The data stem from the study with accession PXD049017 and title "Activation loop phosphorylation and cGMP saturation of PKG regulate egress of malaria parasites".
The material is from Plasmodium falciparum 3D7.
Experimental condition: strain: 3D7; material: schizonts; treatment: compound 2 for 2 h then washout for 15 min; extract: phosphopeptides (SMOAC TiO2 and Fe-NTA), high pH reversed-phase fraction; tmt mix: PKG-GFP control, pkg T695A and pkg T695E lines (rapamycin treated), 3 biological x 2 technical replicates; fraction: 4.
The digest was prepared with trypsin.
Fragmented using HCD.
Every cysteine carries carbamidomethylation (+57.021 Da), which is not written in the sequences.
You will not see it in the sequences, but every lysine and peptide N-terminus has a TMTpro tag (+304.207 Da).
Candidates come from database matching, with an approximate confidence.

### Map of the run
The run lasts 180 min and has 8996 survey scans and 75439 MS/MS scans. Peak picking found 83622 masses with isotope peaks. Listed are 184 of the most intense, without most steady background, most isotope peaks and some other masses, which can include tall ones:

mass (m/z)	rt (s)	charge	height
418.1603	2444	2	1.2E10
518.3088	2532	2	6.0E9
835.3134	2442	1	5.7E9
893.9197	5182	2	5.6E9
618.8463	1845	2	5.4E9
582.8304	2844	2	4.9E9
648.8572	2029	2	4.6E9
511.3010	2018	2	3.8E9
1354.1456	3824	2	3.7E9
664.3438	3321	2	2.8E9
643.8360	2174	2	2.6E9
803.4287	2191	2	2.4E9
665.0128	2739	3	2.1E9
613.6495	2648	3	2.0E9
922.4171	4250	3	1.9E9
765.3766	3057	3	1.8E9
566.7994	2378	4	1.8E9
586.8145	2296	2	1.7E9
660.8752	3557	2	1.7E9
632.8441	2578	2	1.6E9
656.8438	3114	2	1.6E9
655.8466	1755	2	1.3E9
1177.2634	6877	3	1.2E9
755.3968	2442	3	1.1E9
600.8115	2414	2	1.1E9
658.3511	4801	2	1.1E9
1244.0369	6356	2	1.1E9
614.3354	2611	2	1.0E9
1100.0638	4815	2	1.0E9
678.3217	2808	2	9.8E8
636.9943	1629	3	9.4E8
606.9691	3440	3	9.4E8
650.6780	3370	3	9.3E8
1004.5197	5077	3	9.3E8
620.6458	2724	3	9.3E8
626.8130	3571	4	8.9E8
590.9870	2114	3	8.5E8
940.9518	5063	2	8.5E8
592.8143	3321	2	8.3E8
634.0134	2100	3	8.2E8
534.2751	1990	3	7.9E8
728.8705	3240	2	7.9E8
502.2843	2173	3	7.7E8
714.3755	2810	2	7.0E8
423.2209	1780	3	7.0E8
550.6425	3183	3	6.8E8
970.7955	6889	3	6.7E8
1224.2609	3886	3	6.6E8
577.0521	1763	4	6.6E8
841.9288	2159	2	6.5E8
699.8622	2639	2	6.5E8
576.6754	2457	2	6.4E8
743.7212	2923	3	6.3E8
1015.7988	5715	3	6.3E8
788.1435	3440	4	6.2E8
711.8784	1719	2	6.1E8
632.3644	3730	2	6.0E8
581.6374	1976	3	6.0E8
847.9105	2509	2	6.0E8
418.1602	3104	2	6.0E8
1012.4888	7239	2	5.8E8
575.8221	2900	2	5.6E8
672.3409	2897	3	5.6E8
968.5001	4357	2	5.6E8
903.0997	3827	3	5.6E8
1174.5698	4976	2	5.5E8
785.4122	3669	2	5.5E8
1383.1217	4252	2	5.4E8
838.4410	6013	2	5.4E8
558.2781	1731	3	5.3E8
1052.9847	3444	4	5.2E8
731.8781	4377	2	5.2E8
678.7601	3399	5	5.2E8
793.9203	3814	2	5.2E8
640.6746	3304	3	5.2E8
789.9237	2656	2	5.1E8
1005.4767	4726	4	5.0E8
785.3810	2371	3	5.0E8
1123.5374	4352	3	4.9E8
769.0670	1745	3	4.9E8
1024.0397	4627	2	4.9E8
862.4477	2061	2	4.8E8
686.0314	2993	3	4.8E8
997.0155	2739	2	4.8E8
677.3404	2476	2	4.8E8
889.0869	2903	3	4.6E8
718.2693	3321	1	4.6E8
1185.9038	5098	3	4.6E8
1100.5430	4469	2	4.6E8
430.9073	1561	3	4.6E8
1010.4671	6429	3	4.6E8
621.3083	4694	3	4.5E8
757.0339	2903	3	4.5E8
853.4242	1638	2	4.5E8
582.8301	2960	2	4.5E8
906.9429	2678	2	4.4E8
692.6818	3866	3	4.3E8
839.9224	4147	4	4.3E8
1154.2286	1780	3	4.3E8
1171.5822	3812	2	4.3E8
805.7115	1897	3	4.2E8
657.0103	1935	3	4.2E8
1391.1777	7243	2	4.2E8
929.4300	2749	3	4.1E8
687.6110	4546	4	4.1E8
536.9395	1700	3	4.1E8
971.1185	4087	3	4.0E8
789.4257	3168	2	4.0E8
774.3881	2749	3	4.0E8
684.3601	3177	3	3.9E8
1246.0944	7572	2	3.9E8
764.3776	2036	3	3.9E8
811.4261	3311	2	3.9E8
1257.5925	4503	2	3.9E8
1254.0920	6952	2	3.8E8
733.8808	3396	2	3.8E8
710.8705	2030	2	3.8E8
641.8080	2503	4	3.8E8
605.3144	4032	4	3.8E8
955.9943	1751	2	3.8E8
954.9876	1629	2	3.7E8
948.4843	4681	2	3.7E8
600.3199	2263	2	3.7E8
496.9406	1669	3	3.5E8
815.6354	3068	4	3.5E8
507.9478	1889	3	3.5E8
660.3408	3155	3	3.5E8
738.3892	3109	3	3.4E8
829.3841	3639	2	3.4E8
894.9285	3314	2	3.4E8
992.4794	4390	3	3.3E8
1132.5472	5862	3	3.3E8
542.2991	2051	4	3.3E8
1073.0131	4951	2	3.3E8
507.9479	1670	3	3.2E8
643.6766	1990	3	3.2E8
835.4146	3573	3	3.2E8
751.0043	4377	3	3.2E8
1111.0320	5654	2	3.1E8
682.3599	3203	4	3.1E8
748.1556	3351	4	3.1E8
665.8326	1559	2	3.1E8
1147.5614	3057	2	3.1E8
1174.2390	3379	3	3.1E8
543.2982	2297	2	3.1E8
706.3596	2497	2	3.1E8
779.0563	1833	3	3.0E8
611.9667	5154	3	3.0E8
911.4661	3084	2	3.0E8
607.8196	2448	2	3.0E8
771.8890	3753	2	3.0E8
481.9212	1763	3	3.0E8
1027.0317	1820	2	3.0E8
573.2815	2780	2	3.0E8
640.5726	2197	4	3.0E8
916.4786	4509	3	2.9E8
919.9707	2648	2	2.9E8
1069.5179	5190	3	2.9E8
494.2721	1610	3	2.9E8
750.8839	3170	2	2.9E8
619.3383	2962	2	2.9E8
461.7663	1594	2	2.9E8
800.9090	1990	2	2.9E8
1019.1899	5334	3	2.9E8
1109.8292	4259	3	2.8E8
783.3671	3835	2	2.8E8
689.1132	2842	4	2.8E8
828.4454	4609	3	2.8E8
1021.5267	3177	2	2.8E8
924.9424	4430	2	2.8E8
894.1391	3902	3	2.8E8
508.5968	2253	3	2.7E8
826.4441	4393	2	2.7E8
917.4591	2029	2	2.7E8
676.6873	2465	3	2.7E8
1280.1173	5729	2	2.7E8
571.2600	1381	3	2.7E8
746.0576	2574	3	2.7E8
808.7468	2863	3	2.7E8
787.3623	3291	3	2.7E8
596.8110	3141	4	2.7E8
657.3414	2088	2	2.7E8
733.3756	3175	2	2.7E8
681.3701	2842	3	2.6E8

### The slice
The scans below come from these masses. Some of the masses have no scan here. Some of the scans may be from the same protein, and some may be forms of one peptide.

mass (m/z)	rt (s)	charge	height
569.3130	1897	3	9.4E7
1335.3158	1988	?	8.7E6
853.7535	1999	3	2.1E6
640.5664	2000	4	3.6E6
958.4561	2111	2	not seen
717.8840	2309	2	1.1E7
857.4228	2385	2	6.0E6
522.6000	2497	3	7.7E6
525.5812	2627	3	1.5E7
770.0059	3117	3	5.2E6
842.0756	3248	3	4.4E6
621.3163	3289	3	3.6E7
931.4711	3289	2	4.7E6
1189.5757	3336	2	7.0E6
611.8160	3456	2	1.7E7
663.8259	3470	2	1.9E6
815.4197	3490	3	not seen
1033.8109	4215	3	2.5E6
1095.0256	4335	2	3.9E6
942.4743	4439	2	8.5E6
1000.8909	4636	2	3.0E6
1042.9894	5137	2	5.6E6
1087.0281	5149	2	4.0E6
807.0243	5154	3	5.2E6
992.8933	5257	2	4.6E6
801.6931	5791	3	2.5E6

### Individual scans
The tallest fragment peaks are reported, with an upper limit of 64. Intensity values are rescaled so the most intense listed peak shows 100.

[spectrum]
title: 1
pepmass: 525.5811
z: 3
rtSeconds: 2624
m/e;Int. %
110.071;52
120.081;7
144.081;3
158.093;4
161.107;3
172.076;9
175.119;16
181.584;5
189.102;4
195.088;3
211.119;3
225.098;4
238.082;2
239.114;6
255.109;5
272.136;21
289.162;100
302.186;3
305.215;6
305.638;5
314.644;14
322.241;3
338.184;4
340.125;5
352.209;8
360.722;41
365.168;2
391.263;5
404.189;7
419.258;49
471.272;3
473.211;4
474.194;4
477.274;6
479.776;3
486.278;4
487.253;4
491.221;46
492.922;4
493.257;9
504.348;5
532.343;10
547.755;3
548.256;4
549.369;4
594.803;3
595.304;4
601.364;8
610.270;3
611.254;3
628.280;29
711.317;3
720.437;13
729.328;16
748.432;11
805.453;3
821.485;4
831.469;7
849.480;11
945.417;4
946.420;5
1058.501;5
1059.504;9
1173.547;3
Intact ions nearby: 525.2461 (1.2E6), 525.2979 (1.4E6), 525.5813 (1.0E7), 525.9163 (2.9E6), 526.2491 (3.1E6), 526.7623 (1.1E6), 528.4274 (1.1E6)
Peak assignments:
175.119 → y1
289.162 → y2
404.189 → y3
491.221 → y4
628.280 → y5
314.644 → y5++
729.328 → y6
365.168 → y6++
419.258 → b1
532.343 → b2
158.093 → y1-NH3
272.136 → y2-NH3
473.211 → y4-H2O
474.194 → y4-NH3
610.270 → y5-H2O
611.254 → y5-NH3
305.638 → y5-H2O++
711.317 → y6-H2O
945.417 → y8-H3PO4
1058.501 → y9-H3PO4
601.364 → b3-H3PO4
748.432 → b4-H3PO4
849.480 → b5-H3PO4
594.803 → b8-H3PO4++
391.263 → a1
504.348 → a2
492.922 → p-H3PO4+++
211.119 → int(TH-CO)
225.098 → int(HS)
239.114 → int(TH)
340.125 → int(HSD)
110.071 → imm(H)
120.081 → imm(F)
305.215 → intact tag
Rank 1: NIS(+79.97)FTHSDNR
How sure: very high

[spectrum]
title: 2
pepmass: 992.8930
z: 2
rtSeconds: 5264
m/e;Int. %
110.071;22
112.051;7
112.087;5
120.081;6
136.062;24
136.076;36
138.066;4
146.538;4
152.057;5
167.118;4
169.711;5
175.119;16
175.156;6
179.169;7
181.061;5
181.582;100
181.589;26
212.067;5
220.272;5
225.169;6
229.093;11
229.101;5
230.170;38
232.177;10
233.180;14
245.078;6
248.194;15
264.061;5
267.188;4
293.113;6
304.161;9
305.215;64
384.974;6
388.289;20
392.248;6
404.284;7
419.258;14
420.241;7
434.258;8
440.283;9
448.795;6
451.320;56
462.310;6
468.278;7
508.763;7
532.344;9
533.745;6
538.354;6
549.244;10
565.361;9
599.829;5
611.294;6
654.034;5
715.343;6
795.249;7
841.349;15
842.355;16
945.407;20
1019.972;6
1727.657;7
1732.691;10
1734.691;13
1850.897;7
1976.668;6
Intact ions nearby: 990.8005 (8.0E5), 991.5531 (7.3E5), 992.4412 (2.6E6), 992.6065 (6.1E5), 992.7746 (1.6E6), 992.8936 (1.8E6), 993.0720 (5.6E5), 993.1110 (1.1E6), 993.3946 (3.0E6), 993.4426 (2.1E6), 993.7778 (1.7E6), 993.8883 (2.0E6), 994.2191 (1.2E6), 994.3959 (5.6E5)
Peak assignments:
175.119 → y1
304.161 → y2
549.244 → y4
841.349 → y6
468.278 → b1
715.343 → b3
440.283 → a1
112.087 → imm(R-NH3)
120.081 → imm(F)
136.076 → imm(Y)
305.215 → intact tag
842.355 → y6 iso1
Rank 1: YCSFS(+79.97)DYEMNER
How sure: high

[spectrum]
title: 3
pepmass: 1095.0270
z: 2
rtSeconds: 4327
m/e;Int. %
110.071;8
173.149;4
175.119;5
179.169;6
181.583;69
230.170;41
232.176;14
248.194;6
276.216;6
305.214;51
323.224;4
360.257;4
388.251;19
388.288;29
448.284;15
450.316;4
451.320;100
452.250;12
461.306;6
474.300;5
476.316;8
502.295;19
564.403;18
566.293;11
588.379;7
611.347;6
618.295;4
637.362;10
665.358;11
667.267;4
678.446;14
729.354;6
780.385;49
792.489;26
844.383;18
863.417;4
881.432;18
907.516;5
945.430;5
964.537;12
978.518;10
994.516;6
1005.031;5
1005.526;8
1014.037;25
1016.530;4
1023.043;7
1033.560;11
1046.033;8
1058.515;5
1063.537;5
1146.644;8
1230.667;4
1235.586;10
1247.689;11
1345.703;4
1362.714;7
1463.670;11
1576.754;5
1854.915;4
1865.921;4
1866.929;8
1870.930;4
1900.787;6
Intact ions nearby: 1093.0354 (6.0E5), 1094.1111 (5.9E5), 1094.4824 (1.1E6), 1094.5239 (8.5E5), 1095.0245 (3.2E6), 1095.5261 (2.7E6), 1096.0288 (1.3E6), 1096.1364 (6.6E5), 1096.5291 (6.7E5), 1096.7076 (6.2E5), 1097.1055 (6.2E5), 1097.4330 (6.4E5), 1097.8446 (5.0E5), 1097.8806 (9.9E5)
Peak assignments:
451.320 → y1
564.403 → y2
678.446 → y3
792.489 → y4
907.516 → y5
964.537 → y6
452.250 → b1
566.293 → b2
729.354 → b3
844.383 → b4
945.430 → b5
1058.515 → b6
1033.560 → y7-H3PO4
1146.644 → y8-H3PO4
1247.689 → y9-H3PO4
1362.714 → y10-H3PO4
502.295 → b2-CH4SO
665.358 → b3-CH4SO
780.385 → b4-CH4SO
881.432 → b5-CH4SO
994.516 → b6-CH4SO
1046.033 → p-H3PO4++
305.214 → intact tag
Rank 1: M(+15.99)NYDTLS(+79.97)GDNNIK
How sure: very high

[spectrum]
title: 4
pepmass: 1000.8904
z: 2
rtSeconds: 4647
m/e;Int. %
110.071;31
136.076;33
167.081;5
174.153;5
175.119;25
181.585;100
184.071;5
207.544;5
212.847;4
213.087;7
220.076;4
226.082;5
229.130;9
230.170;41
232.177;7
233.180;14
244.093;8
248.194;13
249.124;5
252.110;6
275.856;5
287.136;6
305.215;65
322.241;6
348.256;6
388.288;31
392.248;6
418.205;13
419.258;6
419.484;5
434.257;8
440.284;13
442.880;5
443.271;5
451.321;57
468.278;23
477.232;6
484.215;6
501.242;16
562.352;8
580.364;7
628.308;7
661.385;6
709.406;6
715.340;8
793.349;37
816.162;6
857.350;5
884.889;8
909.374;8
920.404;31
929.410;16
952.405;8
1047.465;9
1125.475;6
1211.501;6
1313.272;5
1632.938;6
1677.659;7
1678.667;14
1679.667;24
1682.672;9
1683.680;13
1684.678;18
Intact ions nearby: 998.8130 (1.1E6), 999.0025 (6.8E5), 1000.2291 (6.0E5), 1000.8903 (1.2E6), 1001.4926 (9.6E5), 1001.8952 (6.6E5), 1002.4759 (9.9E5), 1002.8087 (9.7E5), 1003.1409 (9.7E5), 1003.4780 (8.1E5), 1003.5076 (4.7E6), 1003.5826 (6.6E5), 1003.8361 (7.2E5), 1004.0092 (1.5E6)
Relative to scan 2, this peptide measures about 15.99 Da heavier. Shared peaks include scan 2's b1, b3 and y1. Shifted by that mass: that scan's y6 to 857.350.
Peak assignments:
175.119 → y1
418.205 → y3
857.350 → y6
468.278 → b1
628.308 → b2
715.340 → b3
287.136 → y2-NH3
501.242 → y4-CH4SO
793.349 → y6-CH4SO
440.284 → a1
136.076 → imm(Y)
305.215 → intact tag
Rank 1: YCSFS(+79.97)DYEM(+15.99)NER
How sure: high

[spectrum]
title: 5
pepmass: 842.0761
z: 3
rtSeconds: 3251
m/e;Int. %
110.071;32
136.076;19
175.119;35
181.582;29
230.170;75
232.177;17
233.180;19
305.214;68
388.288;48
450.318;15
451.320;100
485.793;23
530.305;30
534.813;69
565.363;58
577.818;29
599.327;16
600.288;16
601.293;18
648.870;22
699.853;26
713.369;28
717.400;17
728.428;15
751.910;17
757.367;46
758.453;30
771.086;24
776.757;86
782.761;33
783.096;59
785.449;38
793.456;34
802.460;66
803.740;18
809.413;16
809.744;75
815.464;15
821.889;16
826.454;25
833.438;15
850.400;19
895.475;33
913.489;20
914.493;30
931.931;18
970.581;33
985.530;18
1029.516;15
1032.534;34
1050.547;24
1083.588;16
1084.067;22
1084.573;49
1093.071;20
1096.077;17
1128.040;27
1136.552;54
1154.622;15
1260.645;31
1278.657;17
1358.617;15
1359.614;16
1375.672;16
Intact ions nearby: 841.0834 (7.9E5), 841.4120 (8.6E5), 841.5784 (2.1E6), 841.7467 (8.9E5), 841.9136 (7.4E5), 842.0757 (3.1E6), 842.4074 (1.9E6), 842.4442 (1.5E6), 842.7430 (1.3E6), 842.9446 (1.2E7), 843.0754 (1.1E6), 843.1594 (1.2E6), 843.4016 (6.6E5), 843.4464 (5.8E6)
Peak assignments:
175.119 → y1
530.305 → y4
534.813 → b4++
648.870 → b6++
717.400 → b7++
599.327 → y5-H3PO4
713.369 → y6-H3PO4
826.454 → y7-H3PO4
1358.617 → y11-H3PO4
751.910 → b8-H3PO4++
809.413 → p-H3PO4+++
110.071 → imm(H)
305.214 → intact tag
1359.614 → y11-H3PO4 iso1
Rank 1: TKDDVEHS(+79.97)INS(+79.97)NQIR
How sure: very high

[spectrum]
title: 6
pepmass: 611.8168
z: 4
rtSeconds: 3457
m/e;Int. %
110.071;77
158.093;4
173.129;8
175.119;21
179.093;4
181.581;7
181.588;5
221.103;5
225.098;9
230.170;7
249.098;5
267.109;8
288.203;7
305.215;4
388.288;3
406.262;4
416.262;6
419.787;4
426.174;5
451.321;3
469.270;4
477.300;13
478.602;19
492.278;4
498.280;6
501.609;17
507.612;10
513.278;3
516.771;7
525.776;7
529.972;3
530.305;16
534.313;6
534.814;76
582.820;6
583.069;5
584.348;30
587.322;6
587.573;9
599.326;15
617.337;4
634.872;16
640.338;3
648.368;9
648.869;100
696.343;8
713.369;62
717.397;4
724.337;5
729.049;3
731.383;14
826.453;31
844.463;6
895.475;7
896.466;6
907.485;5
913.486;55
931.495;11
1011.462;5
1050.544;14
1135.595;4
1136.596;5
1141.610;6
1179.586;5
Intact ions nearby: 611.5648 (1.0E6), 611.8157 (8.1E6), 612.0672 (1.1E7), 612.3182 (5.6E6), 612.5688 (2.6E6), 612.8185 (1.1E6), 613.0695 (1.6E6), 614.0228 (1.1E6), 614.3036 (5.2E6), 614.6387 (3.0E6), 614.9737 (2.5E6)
Relative to scan 5, this peptide measures about 79.97 Da lighter. Recurring here: that scan's b4++, b6++, b7++, y1 and y4.
Peak assignments:
175.119 → y1
288.203 → y2
416.262 → y3
530.305 → y4
1011.462 → y8
406.262 → b1
419.787 → b2++
477.300 → b3++
534.814 → b4++
584.348 → b5++
648.869 → b6++
717.397 → b7++
478.602 → b7+++
507.612 → b8+++
158.093 → y1-NH3
513.278 → y4-NH3
599.326 → y5-H3PO4
713.369 → y6-H3PO4
826.453 → y7-H3PO4
913.486 → y8-H3PO4
1050.544 → y9-H3PO4
525.776 → y9-H3PO4++
1179.586 → y10-H3PO4
587.322 → p-H3PO4++++
225.098 → int(HS)
249.098 → int(EH-H2O)
267.109 → int(EH)
110.071 → imm(H)
305.215 → intact tag
587.573 → p-H3PO4++++ iso1
Rank 1: TKDDVEHSINS(+79.97)NQIR
How sure: moderate
Other possibilities: TKDDVEHS(+79.97)INSNQIR (very low)
The fragments leave the site open.

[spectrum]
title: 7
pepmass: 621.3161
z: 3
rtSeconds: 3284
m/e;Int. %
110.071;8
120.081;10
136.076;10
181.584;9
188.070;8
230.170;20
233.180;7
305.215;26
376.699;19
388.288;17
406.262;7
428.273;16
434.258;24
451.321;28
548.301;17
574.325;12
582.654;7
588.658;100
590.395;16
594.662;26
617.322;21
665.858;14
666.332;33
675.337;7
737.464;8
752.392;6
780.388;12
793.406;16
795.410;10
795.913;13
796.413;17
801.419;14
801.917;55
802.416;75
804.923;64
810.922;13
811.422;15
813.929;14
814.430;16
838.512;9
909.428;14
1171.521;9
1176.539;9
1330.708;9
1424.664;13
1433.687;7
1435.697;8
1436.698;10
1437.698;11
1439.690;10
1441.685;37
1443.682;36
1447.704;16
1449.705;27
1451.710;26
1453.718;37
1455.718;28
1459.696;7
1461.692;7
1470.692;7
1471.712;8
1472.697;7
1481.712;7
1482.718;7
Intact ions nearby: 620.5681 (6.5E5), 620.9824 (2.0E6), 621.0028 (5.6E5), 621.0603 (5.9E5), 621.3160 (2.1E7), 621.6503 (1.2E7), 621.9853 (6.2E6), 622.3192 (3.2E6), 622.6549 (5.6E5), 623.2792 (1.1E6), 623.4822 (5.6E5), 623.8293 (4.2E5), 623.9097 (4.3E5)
Peak assignments:
451.321 → y1
428.273 → y4++
574.325 → y6++
434.258 → b1
548.301 → b2
590.395 → y2-NH3
737.464 → y3-NH3
838.512 → y4-NH3
1330.708 → y8-H3PO4
665.858 → y8-H3PO4++
617.322 → b3-H3PO4
780.388 → b4-H3PO4
909.428 → b5-H3PO4
406.262 → a1
588.658 → p-H3PO4+++
120.081 → imm(F)
136.076 → imm(Y)
305.215 → intact tag
Rank 1: ENS(+79.97)YETFRK
How sure: very high

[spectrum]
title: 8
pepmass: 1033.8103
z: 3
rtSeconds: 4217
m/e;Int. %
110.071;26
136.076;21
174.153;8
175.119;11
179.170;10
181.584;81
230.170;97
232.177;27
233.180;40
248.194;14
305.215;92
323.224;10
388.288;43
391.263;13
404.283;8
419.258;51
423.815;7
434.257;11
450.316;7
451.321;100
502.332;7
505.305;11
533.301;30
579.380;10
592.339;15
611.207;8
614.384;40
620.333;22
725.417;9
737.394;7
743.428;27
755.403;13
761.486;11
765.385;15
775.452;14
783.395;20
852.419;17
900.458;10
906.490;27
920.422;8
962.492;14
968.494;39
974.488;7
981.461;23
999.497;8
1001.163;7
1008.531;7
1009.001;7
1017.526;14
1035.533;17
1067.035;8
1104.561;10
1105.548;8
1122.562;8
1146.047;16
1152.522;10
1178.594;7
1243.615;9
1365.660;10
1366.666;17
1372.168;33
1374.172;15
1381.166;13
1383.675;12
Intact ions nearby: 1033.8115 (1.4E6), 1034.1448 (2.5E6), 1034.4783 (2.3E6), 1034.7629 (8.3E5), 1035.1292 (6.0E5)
Peak assignments:
451.321 → y1
614.384 → y2
743.428 → y3
906.490 → y4
1035.533 → y5
419.258 → b1
533.301 → b2
620.333 → b3
783.395 → b4
725.417 → y3-H2O
1017.526 → y5-H2O
1104.561 → y6-H3PO4
765.385 → b4-H2O
852.419 → b5-H3PO4
981.461 → b6-H3PO4
1152.522 → b8-H3PO4
900.458 → b11-H3PO4++
391.263 → a1
505.305 → a2
592.339 → a3
755.403 → a4
136.076 → imm(Y)
305.215 → intact tag
Rank 1: NNSYS(+79.97)EGNTNKS(+79.97)EYEYK
How sure: low
Other possibilities: NNSYS(+79.97)EGNT(+79.97)NKSEYEYK (low)
The fragments leave the site open.

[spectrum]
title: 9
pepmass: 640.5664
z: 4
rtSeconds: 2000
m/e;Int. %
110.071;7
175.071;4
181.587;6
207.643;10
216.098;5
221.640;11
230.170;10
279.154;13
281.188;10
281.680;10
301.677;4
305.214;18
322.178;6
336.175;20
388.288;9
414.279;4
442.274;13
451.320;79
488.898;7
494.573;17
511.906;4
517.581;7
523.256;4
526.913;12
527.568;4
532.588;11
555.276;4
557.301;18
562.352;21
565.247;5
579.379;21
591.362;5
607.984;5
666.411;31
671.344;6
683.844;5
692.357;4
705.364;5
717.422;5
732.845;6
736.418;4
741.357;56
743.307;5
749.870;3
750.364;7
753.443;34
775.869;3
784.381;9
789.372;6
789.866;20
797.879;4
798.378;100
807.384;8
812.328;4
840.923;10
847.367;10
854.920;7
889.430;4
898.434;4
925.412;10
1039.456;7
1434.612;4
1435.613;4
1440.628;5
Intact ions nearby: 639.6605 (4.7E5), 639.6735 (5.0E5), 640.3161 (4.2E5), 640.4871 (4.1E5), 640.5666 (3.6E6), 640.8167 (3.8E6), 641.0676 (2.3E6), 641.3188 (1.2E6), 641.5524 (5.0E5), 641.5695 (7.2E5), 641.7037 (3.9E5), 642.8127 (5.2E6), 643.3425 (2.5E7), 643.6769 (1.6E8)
Peak assignments:
451.320 → y1
579.379 → y2
666.411 → y3
753.443 → y4
442.274 → b1
221.640 → b1++
557.301 → b2
279.154 → b2++
671.344 → b3
336.175 → b3++
847.367 → b11++
565.247 → b11+++
562.352 → y2-NH3
281.680 → y2-NH3++
736.418 → y4-NH3
683.844 → b9-H3PO4++
741.357 → b10-H3PO4++
798.378 → b11-H3PO4++
854.920 → b12-H3PO4++
898.434 → b13-H3PO4++
414.279 → a1
175.071 → int(SS)
216.098 → int(SQ)
110.071 → imm(H)
305.214 → intact tag
Rank 1: HDNLS(+79.97)NRENDNISSQK
How sure: very high

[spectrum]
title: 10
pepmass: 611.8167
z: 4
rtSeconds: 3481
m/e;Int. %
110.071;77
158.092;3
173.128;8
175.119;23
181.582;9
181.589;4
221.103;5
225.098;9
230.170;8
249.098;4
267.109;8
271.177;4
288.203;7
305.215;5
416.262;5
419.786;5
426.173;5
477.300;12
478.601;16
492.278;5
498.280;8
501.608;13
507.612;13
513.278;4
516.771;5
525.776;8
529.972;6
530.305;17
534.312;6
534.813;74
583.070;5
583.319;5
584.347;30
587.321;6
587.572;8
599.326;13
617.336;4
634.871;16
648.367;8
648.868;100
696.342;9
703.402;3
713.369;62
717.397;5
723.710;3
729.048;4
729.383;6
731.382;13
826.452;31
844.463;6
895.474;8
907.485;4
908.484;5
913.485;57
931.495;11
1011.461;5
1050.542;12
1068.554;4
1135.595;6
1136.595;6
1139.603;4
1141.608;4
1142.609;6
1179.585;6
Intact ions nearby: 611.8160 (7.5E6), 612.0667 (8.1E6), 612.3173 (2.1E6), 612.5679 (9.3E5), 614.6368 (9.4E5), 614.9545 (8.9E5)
Against scan 5, this peptide measures about 79.97 Da lighter. Shared peaks include scan 5's b4++, b6++, b7++, y1 and y4.
Peak assignments:
175.119 → y1
288.203 → y2
416.262 → y3
530.305 → y4
1011.461 → y8
419.786 → b2++
477.300 → b3++
534.813 → b4++
584.347 → b5++
648.868 → b6++
717.397 → b7++
478.601 → b7+++
507.612 → b8+++
583.319 → b10+++
158.092 → y1-NH3
271.177 → y2-NH3
513.278 → y4-NH3
599.326 → y5-H3PO4
713.369 → y6-H3PO4
826.452 → y7-H3PO4
913.485 → y8-H3PO4
1050.542 → y9-H3PO4
525.776 → y9-H3PO4++
1179.585 → y10-H3PO4
587.321 → p-H3PO4++++
225.098 → int(HS)
249.098 → int(EH-H2O)
267.109 → int(EH)
110.071 → imm(H)
305.215 → intact tag
587.572 → p-H3PO4++++ iso1
Rank 1: TKDDVEHSINS(+79.97)NQIR
How sure: moderate
Other possibilities: TKDDVEHS(+79.97)INSNQIR (very low)
The fragments leave the site open.

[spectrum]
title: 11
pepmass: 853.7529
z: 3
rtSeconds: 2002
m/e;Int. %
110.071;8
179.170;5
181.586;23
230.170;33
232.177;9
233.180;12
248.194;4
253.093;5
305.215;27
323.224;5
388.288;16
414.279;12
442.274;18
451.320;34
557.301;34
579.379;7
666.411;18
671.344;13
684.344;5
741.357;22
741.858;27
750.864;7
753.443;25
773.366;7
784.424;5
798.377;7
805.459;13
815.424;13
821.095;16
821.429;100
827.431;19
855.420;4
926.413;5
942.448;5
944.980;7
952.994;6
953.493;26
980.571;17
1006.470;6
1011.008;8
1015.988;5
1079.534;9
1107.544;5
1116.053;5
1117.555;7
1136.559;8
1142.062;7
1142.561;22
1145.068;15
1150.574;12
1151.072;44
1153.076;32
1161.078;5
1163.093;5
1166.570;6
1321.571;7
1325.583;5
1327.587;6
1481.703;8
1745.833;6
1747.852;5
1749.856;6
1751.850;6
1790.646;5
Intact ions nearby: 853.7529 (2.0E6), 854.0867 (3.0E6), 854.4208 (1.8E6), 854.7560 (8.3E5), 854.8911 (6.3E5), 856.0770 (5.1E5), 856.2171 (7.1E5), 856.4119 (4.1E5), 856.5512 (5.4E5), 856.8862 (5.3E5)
The same neutral mass as scan 9, in a different charge state and at about the same time. Shared peaks include scan 9's b1, b2, b3, y1, y2, y3 and y4.
Peak assignments:
451.320 → y1
579.379 → y2
666.411 → y3
753.443 → y4
980.571 → y6
442.274 → b1
557.301 → b2
671.344 → b3
784.424 → b4
952.994 → y14-H3PO4++
1481.703 → b10-H3PO4
741.357 → b10-H3PO4++
798.377 → b11-H3PO4++
414.279 → a1
821.095 → p-H3PO4+++
110.071 → imm(H)
305.215 → intact tag
741.858 → b10-H3PO4++ iso1
Rank 1: HDNLS(+79.97)NRENDNISSQK
How sure: very high

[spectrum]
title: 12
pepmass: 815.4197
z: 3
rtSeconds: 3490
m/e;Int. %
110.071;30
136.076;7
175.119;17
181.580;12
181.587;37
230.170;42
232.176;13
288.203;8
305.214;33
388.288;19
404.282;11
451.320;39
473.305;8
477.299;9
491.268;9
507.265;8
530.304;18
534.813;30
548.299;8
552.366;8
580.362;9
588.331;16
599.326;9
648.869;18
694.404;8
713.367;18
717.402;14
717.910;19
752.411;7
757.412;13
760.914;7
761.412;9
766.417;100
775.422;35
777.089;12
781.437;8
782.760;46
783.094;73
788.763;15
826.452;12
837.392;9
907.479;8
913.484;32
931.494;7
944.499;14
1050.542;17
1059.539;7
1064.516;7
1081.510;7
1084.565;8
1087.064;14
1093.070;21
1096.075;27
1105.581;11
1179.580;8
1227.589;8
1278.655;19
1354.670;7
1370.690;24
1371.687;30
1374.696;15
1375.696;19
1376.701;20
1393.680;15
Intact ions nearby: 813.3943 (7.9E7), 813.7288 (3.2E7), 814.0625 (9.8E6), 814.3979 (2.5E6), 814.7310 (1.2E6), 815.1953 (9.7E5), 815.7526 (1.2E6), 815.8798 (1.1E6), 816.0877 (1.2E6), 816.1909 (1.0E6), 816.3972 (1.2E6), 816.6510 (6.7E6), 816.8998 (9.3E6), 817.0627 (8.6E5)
Against scan 5, the neutral mass is about 79.97 Da lighter. Recurring here: that scan's b4++, b6++, b7++, y1 and y4.
Peak assignments:
175.119 → y1
288.203 → y2
530.304 → y4
477.299 → b3++
534.813 → b4++
648.869 → b6++
717.402 → b7++
760.914 → b8++
599.326 → y5-H3PO4
713.367 → y6-H3PO4
826.452 → y7-H3PO4
913.484 → y8-H3PO4
1050.542 → y9-H3PO4
1179.580 → y10-H3PO4
1278.655 → y11-H3PO4
1393.680 → y12-H3PO4
782.760 → p-H3PO4+++
110.071 → imm(H)
305.214 → intact tag
717.910 → b7++ iso1
761.412 → b8++ iso1
783.094 → p-H3PO4+++ iso1
Rank 1: TKDDVEHSINS(+79.97)NQIR
How sure: very high

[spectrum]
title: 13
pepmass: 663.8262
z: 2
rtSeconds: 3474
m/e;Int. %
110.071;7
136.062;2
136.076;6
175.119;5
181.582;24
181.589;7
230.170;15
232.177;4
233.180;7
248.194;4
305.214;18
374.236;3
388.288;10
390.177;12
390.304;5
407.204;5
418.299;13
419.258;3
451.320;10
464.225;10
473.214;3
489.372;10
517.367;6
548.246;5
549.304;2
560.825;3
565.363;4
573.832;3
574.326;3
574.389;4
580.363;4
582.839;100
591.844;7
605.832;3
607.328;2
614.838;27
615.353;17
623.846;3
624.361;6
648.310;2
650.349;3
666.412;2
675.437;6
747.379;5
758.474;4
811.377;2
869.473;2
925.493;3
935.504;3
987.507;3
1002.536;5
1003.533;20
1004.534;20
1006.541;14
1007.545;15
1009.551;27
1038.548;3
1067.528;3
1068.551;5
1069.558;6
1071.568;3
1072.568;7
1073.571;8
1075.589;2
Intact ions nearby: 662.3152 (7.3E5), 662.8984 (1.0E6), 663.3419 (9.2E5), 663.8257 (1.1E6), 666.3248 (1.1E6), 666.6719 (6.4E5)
Peak assignments:
175.119 → y1
418.299 → b1
517.367 → b2
574.389 → b3
675.437 → b4
407.204 → y3-H3PO4
811.377 → y7-H3PO4
758.474 → b5-CH4SO
390.304 → a1
489.372 → a2
614.838 → p-H3PO4++
136.076 → imm(Y)
305.214 → intact tag
Rank 1: LVGTM(+15.99)YS(+79.97)R
How sure: very high

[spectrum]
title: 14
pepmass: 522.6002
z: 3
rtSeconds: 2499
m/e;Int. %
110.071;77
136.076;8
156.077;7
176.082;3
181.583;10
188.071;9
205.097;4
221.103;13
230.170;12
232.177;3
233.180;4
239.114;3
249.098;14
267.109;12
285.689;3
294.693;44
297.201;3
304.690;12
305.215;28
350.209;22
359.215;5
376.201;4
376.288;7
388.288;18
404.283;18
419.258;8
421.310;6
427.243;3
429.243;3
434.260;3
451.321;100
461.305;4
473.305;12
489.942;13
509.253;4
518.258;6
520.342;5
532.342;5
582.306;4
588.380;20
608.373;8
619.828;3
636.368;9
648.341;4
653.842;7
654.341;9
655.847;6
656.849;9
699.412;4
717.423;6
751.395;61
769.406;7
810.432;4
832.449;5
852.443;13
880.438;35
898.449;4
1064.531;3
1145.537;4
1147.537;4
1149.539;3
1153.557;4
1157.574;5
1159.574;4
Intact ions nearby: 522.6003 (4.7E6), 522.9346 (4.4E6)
Peak assignments:
451.321 → y1
588.380 → y2
294.693 → y2++
717.423 → y3
359.215 → y3++
832.449 → y4
404.283 → b1
699.412 → y3-H2O
350.209 → y3-H2O++
1064.531 → y6-H3PO4
473.305 → b2-H3PO4
636.368 → b3-H3PO4
751.395 → b4-H3PO4
880.438 → b5-H3PO4
509.253 → b6-H3PO4++
376.288 → a1
489.942 → p-H3PO4+++
239.114 → int(EH-CO)
249.098 → int(EH-H2O)
267.109 → int(EH)
110.071 → imm(H)
136.076 → imm(Y)
305.215 → intact tag
Rank 1: VS(+79.97)YDEHK
How sure: very high

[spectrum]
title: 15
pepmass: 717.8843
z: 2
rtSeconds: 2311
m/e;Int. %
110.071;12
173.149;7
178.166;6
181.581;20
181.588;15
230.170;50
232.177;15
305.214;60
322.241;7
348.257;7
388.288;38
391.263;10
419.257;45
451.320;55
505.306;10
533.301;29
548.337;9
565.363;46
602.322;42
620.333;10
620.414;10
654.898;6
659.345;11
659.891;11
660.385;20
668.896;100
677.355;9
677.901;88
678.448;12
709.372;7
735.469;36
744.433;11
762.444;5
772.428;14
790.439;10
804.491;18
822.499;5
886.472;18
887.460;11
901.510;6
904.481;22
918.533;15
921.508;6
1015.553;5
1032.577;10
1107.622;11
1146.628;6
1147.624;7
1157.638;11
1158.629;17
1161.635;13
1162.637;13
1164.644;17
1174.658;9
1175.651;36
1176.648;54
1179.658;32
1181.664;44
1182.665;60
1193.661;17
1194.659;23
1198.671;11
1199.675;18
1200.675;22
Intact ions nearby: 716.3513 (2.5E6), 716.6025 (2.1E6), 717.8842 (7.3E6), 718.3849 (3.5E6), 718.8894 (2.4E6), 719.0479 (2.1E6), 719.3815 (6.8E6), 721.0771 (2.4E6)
Peak assignments:
451.320 → y1
565.363 → y2
678.448 → y3
735.469 → y4
419.257 → b1
533.301 → b2
548.337 → y2-NH3
804.491 → y5-H3PO4
918.533 → y6-H3PO4
602.322 → b3-H3PO4
659.345 → b4-H3PO4
772.428 → b5-H3PO4
886.472 → b6-H3PO4
391.263 → a1
505.306 → a2
668.896 → p-H3PO4++
709.372 → p-NH3++
305.214 → intact tag
Rank 1: NNS(+79.97)GLNK
How sure: high

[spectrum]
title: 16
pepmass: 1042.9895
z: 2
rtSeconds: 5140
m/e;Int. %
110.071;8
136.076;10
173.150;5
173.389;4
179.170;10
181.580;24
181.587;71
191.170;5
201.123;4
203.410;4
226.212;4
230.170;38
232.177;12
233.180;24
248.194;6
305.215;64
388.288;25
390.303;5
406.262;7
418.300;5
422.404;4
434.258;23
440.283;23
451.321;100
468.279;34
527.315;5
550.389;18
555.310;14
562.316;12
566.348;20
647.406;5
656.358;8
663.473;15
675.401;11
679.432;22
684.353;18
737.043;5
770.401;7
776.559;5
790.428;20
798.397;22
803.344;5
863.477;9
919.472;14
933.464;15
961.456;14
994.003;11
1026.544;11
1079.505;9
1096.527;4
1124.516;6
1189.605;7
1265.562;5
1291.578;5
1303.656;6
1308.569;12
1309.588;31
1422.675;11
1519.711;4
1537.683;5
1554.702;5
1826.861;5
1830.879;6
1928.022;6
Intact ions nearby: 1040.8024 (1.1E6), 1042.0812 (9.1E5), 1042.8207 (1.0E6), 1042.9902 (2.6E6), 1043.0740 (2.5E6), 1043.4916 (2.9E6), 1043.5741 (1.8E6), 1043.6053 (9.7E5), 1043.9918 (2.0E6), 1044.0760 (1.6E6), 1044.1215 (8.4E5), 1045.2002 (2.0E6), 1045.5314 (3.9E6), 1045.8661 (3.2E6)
Peak assignments:
451.321 → y1
566.348 → y2
679.432 → y3
468.279 → b1
555.310 → b2
684.353 → b3
798.397 → b4
961.456 → b5
1124.516 → b6
863.477 → y5-H3PO4
1026.544 → y6-H3PO4
1189.605 → y7-H3PO4
1303.656 → y8-H3PO4
1308.569 → b8-H3PO4
440.283 → a1
527.315 → a2
656.358 → a3
770.401 → a4
933.464 → a5
1096.527 → a6
994.003 → p-H3PO4++
136.076 → imm(Y)
305.215 → intact tag
Rank 1: YSENYYS(+79.97)DIDK
How sure: very high

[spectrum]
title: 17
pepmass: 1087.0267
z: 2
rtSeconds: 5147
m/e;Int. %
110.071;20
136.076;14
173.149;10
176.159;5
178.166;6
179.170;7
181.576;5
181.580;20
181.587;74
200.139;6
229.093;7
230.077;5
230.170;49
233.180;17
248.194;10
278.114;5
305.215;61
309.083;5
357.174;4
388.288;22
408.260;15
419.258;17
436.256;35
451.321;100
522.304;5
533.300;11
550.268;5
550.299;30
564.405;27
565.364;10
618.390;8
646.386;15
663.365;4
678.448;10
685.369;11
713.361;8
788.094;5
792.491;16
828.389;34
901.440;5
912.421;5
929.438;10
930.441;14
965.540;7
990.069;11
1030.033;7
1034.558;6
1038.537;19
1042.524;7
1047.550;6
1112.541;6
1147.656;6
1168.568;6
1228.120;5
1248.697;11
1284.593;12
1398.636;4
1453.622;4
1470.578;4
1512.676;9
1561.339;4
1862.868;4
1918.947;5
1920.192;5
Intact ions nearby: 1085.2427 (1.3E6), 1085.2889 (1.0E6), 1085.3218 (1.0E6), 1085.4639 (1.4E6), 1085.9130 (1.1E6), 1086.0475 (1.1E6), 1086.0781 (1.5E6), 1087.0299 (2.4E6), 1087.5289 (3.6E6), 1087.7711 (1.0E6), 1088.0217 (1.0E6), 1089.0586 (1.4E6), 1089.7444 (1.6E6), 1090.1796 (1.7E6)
Compared with scan 3, the neutral mass is about 16.00 Da lighter. Shared peaks include that scan's y1, y2, y3 and y4. Moved by the same mass: scan 3's b1 to 436.256, b2 to 550.299, b3 to 713.361, b4 to 828.389, b5 to 929.438.
Peak assignments:
451.321 → y1
564.405 → y2
678.448 → y3
792.491 → y4
436.256 → b1
550.299 → b2
713.361 → b3
828.389 → b4
929.438 → b5
1042.524 → b6
1168.568 → b8-H3PO4
408.260 → a1
522.304 → a2
685.369 → a3
901.440 → a5
136.076 → imm(Y)
305.215 → intact tag
Rank 1: MNYDTLS(+79.97)GDNNIK
How sure: very high

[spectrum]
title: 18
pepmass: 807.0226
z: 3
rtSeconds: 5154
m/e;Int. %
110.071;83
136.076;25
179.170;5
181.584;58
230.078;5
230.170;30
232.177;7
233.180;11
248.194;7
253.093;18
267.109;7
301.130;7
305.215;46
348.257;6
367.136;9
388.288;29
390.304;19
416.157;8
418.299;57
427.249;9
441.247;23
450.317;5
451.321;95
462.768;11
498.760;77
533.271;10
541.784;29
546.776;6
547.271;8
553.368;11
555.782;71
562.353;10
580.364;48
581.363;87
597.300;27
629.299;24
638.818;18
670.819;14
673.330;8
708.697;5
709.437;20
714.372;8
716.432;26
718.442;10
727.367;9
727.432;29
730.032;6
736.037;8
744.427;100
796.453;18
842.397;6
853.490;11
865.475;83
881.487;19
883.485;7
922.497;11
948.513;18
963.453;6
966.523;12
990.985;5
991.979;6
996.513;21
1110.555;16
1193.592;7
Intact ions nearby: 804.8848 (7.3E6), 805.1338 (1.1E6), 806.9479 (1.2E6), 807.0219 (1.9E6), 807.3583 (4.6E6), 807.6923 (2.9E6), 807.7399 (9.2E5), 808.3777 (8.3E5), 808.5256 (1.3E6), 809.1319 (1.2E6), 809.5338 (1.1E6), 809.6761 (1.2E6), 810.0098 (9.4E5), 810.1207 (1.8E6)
Peak assignments:
451.321 → y1
580.364 → y2
727.432 → y3
418.299 → b1
581.363 → b2
744.427 → b3
881.487 → b4
441.247 → b4++
996.513 → b5
498.760 → b5++
1110.555 → b6
555.782 → b6++
629.299 → b7++
562.353 → y2-H2O
796.453 → y4-H3PO4
883.485 → y5-H3PO4
963.453 → y5-H2O
546.776 → b6-H2O++
547.271 → b6-NH3++
1193.592 → b7-CH4SO
670.819 → b8-H3PO4++
390.304 → a1
553.368 → a2
716.432 → a3
853.490 → a4
230.078 → int(DN)
253.093 → int(HD)
301.130 → int(YH)
367.136 → int(HDN)
416.157 → int(YHD)
110.071 → imm(H)
136.076 → imm(Y)
305.215 → intact tag
Rank 1: LYYHDNM(+15.99)T(+79.97)SS(+79.97)FEK
How sure: moderate
Other possibilities: LYYHDNM(+15.99)TS(+79.97)S(+79.97)FEK (very low); LYYHDNM(+15.99)T(+79.97)S(+79.97)SFEK (very low)
The fragments leave the site open.

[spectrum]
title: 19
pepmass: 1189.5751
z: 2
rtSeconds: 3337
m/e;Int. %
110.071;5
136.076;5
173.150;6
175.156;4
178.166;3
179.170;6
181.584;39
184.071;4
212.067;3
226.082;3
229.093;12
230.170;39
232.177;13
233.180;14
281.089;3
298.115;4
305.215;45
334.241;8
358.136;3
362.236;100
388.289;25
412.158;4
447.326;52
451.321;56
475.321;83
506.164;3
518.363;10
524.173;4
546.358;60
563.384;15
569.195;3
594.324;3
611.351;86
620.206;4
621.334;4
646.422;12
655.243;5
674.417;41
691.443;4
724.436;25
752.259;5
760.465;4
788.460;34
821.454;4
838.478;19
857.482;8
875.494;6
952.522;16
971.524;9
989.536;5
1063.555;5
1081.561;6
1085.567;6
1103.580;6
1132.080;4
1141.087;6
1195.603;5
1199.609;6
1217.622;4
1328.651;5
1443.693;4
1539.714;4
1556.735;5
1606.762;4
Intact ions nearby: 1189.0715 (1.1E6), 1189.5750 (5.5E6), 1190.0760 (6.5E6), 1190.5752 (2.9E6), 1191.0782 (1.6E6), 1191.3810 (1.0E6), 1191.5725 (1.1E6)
Peak assignments:
451.321 → y1
611.351 → y2
724.436 → y3
838.478 → y4
952.522 → y5
1081.561 → y6
1195.603 → y7
362.236 → b1
475.321 → b2
546.358 → b3
674.417 → b4
788.460 → b5
594.324 → y2-NH3
821.454 → y4-NH3
1063.555 → y6-H2O
1606.762 → y11-H3PO4
857.482 → b6-H3PO4
971.524 → b7-H3PO4
1085.567 → b8-H3PO4
1199.609 → b9-H3PO4
1328.651 → b10-H3PO4
1556.735 → b12-H3PO4
334.241 → a1
447.326 → a2
518.363 → a3
646.422 → a4
760.465 → a5
229.093 → int(NN)
358.136 → int(NNE)
305.215 → intact tag
Rank 1: GIAQNS(+79.97)NNNENNICK
How sure: very high

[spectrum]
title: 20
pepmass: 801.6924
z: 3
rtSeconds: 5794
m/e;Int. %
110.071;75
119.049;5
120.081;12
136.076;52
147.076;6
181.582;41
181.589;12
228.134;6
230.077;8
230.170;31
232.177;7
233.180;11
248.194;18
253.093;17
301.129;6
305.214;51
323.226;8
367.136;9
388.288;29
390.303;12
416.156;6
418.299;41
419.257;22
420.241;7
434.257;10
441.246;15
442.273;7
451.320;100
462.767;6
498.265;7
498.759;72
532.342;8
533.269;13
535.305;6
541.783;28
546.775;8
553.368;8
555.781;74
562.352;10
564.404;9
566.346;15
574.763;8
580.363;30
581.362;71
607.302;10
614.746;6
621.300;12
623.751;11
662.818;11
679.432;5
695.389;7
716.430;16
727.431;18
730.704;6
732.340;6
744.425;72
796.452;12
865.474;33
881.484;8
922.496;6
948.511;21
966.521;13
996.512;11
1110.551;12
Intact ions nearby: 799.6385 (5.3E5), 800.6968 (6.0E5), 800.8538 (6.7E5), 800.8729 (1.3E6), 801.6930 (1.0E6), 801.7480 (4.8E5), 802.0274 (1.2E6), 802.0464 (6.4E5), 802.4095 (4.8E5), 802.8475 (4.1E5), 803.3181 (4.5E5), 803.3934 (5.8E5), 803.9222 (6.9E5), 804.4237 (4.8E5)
Peak assignments:
451.320 → y1
580.363 → y2
727.431 → y3
418.299 → b1
581.362 → b2
744.425 → b3
881.484 → b4
441.246 → b4++
996.512 → b5
498.759 → b5++
1110.551 → b6
555.781 → b6++
621.300 → b7++
562.352 → y2-H2O
796.452 → y4-H3PO4
546.775 → b6-H2O++
662.818 → b8-H3PO4++
390.303 → a1
553.368 → a2
716.430 → a3
230.077 → int(DN)
253.093 → int(HD)
301.129 → int(YH)
367.136 → int(HDN)
416.156 → int(YHD)
110.071 → imm(H)
120.081 → imm(F)
136.076 → imm(Y)
305.214 → intact tag
Rank 1: LYYHDNMT(+79.97)SS(+79.97)FEK
How sure: low
Other possibilities: LYYHDNMTS(+79.97)S(+79.97)FEK (very low); LYYHDNMT(+79.97)S(+79.97)SFEK (very low)
The fragments leave the site open.

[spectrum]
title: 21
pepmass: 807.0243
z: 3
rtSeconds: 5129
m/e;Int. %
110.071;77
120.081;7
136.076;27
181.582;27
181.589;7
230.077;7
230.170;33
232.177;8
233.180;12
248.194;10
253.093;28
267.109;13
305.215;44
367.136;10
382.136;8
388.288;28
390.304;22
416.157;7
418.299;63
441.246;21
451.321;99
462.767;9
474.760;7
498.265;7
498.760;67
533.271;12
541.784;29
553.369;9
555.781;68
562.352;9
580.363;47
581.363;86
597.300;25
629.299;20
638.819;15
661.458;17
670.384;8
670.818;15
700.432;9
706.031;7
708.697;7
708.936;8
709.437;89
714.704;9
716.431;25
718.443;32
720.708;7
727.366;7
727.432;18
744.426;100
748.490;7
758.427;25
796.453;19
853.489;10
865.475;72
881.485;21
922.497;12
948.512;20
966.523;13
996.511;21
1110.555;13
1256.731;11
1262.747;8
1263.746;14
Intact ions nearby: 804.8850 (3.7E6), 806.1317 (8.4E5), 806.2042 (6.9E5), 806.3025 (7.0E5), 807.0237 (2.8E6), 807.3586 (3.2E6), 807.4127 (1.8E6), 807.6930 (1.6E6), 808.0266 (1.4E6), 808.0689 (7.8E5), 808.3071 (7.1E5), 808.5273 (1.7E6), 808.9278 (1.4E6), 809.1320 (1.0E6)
Peak assignments:
451.321 → y1
580.363 → y2
727.432 → y3
418.299 → b1
581.363 → b2
744.426 → b3
881.485 → b4
441.246 → b4++
996.511 → b5
498.760 → b5++
1110.555 → b6
555.781 → b6++
629.299 → b7++
562.352 → y2-H2O
796.453 → y4-H3PO4
670.818 → b8-H3PO4++
390.304 → a1
553.369 → a2
716.431 → a3
853.489 → a4
230.077 → int(DN)
253.093 → int(HD)
367.136 → int(HDN)
416.157 → int(YHD)
110.071 → imm(H)
120.081 → imm(F)
136.076 → imm(Y)
305.215 → intact tag
Rank 1: LYYHDNM(+15.99)T(+79.97)SS(+79.97)FEK
How sure: moderate
Other possibilities: LYYHDNM(+15.99)TS(+79.97)S(+79.97)FEK (very low); LYYHDNM(+15.99)T(+79.97)S(+79.97)SFEK (very low)
The fragments leave the site open.

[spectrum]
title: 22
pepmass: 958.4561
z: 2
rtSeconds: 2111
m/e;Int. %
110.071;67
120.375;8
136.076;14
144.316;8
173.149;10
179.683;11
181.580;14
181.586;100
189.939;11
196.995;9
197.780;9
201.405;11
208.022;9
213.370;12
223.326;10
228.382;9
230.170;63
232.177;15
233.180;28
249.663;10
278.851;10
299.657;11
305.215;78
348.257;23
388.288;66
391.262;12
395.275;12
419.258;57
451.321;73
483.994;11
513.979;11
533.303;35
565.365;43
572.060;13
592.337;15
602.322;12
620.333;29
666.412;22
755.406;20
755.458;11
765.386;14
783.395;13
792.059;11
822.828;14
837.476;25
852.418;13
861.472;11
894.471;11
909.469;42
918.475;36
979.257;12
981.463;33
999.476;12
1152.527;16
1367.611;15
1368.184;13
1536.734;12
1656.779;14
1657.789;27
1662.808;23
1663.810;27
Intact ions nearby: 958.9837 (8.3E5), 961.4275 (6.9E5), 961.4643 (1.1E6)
Peak assignments:
451.321 → y1
565.365 → y2
666.412 → y3
837.476 → y5
419.258 → b1
533.303 → b2
620.333 → b3
783.395 → b4
602.322 → b3-H2O
765.386 → b4-H2O
852.418 → b5-H3PO4
981.463 → b6-H3PO4
1152.527 → b8-H3PO4
1367.611 → b10-H3PO4
391.262 → a1
592.337 → a3
755.406 → a4
909.469 → p-H3PO4++
136.076 → imm(Y)
305.215 → intact tag
Rank 1: NNSYS(+79.97)EGNTNK
How sure: very high

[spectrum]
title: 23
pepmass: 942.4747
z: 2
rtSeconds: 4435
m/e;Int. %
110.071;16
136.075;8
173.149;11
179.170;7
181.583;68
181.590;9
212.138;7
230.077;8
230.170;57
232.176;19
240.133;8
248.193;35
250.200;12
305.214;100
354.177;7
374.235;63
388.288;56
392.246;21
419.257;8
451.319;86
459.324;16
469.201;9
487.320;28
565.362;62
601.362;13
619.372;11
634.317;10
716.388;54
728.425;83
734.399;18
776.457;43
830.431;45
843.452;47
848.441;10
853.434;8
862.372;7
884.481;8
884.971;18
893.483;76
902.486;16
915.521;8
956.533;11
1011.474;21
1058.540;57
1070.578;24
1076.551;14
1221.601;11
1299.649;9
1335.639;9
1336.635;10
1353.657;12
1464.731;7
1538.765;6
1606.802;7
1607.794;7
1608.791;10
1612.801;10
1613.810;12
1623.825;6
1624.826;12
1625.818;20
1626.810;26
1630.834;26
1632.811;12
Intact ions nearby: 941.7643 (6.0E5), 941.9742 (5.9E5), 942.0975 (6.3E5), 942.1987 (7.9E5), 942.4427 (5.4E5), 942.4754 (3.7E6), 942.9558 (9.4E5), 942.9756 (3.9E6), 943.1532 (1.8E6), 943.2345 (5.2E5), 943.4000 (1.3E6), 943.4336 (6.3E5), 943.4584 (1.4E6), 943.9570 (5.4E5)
Peak assignments:
451.319 → y1
565.362 → y2
728.425 → y3
843.452 → y4
956.533 → y5
1070.578 → y6
1299.649 → y8
487.320 → b2-H3PO4
601.362 → b3-H3PO4
716.388 → b4-H3PO4
830.431 → b5-H3PO4
1058.540 → b7-H3PO4
1221.601 → b8-H3PO4
1335.639 → b9-H3PO4
893.483 → p-H3PO4++
230.077 → int(ND)
136.075 → imm(Y)
305.214 → intact tag
1336.635 → b9-H3PO4 iso1
Rank 1: S(+79.97)LNDNIDYNK
How sure: very high

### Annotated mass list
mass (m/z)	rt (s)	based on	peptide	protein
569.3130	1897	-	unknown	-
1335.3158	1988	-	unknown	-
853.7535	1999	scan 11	HDNLS(+79.97)NRENDNISSQK	Chorein N-terminal domain-containing protein (C0H4F8)
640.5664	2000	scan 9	HDNLS(+79.97)NRENDNISSQK	Chorein N-terminal domain-containing protein (C0H4F8)
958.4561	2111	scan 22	NNSYS(+79.97)EGNTNK	Chorein N-terminal domain-containing protein (C0H4F8)
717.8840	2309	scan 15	NNS(+79.97)GLNK	Chorein N-terminal domain-containing protein (C0H4F8)
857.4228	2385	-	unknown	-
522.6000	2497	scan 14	VS(+79.97)YDEHK	Chorein N-terminal domain-containing protein (C0H4F8)
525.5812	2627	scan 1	NIS(+79.97)FTHSDNR	Chorein N-terminal domain-containing protein (C0H4F8)
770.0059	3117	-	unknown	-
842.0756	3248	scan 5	TKDDVEHS(+79.97)INS(+79.97)NQIR	Chorein N-terminal domain-containing protein (C0H4F8)
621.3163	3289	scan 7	ENS(+79.97)YETFRK	Chorein N-terminal domain-containing protein (C0H4F8)
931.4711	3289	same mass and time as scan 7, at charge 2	ENS(+79.97)YETFRK	Chorein N-terminal domain-containing protein (C0H4F8)
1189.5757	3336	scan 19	GIAQNS(+79.97)NNNENNICK	Chorein N-terminal domain-containing protein (C0H4F8)
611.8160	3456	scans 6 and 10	TKDDVEHSINS(+79.97)NQIR (site uncertain)	Chorein N-terminal domain-containing protein (C0H4F8)
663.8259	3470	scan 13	LVGTM(+15.99)YS(+79.97)R	Chorein N-terminal domain-containing protein (C0H4F8)
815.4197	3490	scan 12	TKDDVEHSINS(+79.97)NQIR	Chorein N-terminal domain-containing protein (C0H4F8)
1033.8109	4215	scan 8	NNSYS(+79.97)EGNTNKS(+79.97)EYEYK (site uncertain)	Chorein N-terminal domain-containing protein (C0H4F8)
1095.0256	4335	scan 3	M(+15.99)NYDTLS(+79.97)GDNNIK	Chorein N-terminal domain-containing protein (C0H4F8)
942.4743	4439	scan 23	S(+79.97)LNDNIDYNK	Chorein N-terminal domain-containing protein (C0H4F8)
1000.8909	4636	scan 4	YCSFS(+79.97)DYEM(+15.99)NER	Chorein N-terminal domain-containing protein (C0H4F8)
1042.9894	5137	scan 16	YSENYYS(+79.97)DIDK	Chorein N-terminal domain-containing protein (C0H4F8)
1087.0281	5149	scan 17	MNYDTLS(+79.97)GDNNIK	Chorein N-terminal domain-containing protein (C0H4F8)
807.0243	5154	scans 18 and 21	LYYHDNM(+15.99)T(+79.97)SS(+79.97)FEK (site uncertain)	Chorein N-terminal domain-containing protein (C0H4F8)
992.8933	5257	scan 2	YCSFS(+79.97)DYEMNER	Chorein N-terminal domain-containing protein (C0H4F8)
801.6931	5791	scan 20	LYYHDNMT(+79.97)SS(+79.97)FEK (site uncertain)	Chorein N-terminal domain-containing protein (C0H4F8)

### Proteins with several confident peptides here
- Scans 1, 2, 3, 4, 5, 6, 7, 8, 9, 10, 11, 12, 13, 14, 15, 16, 17, 18, 19, 20, 21, 22 and 23: 15 peptides of Chorein N-terminal domain-containing protein (PF3D7_0522400, C0H4F8). These scans cover residues 302-313, 1222-1229, 1837-1847, 2295-2309, 2388-2400, 2435-2451, 2490-2498, 2513-2528, 2826-2840, 3102-3118, 3135-3151 and 3167-3179 of its 9307 residues.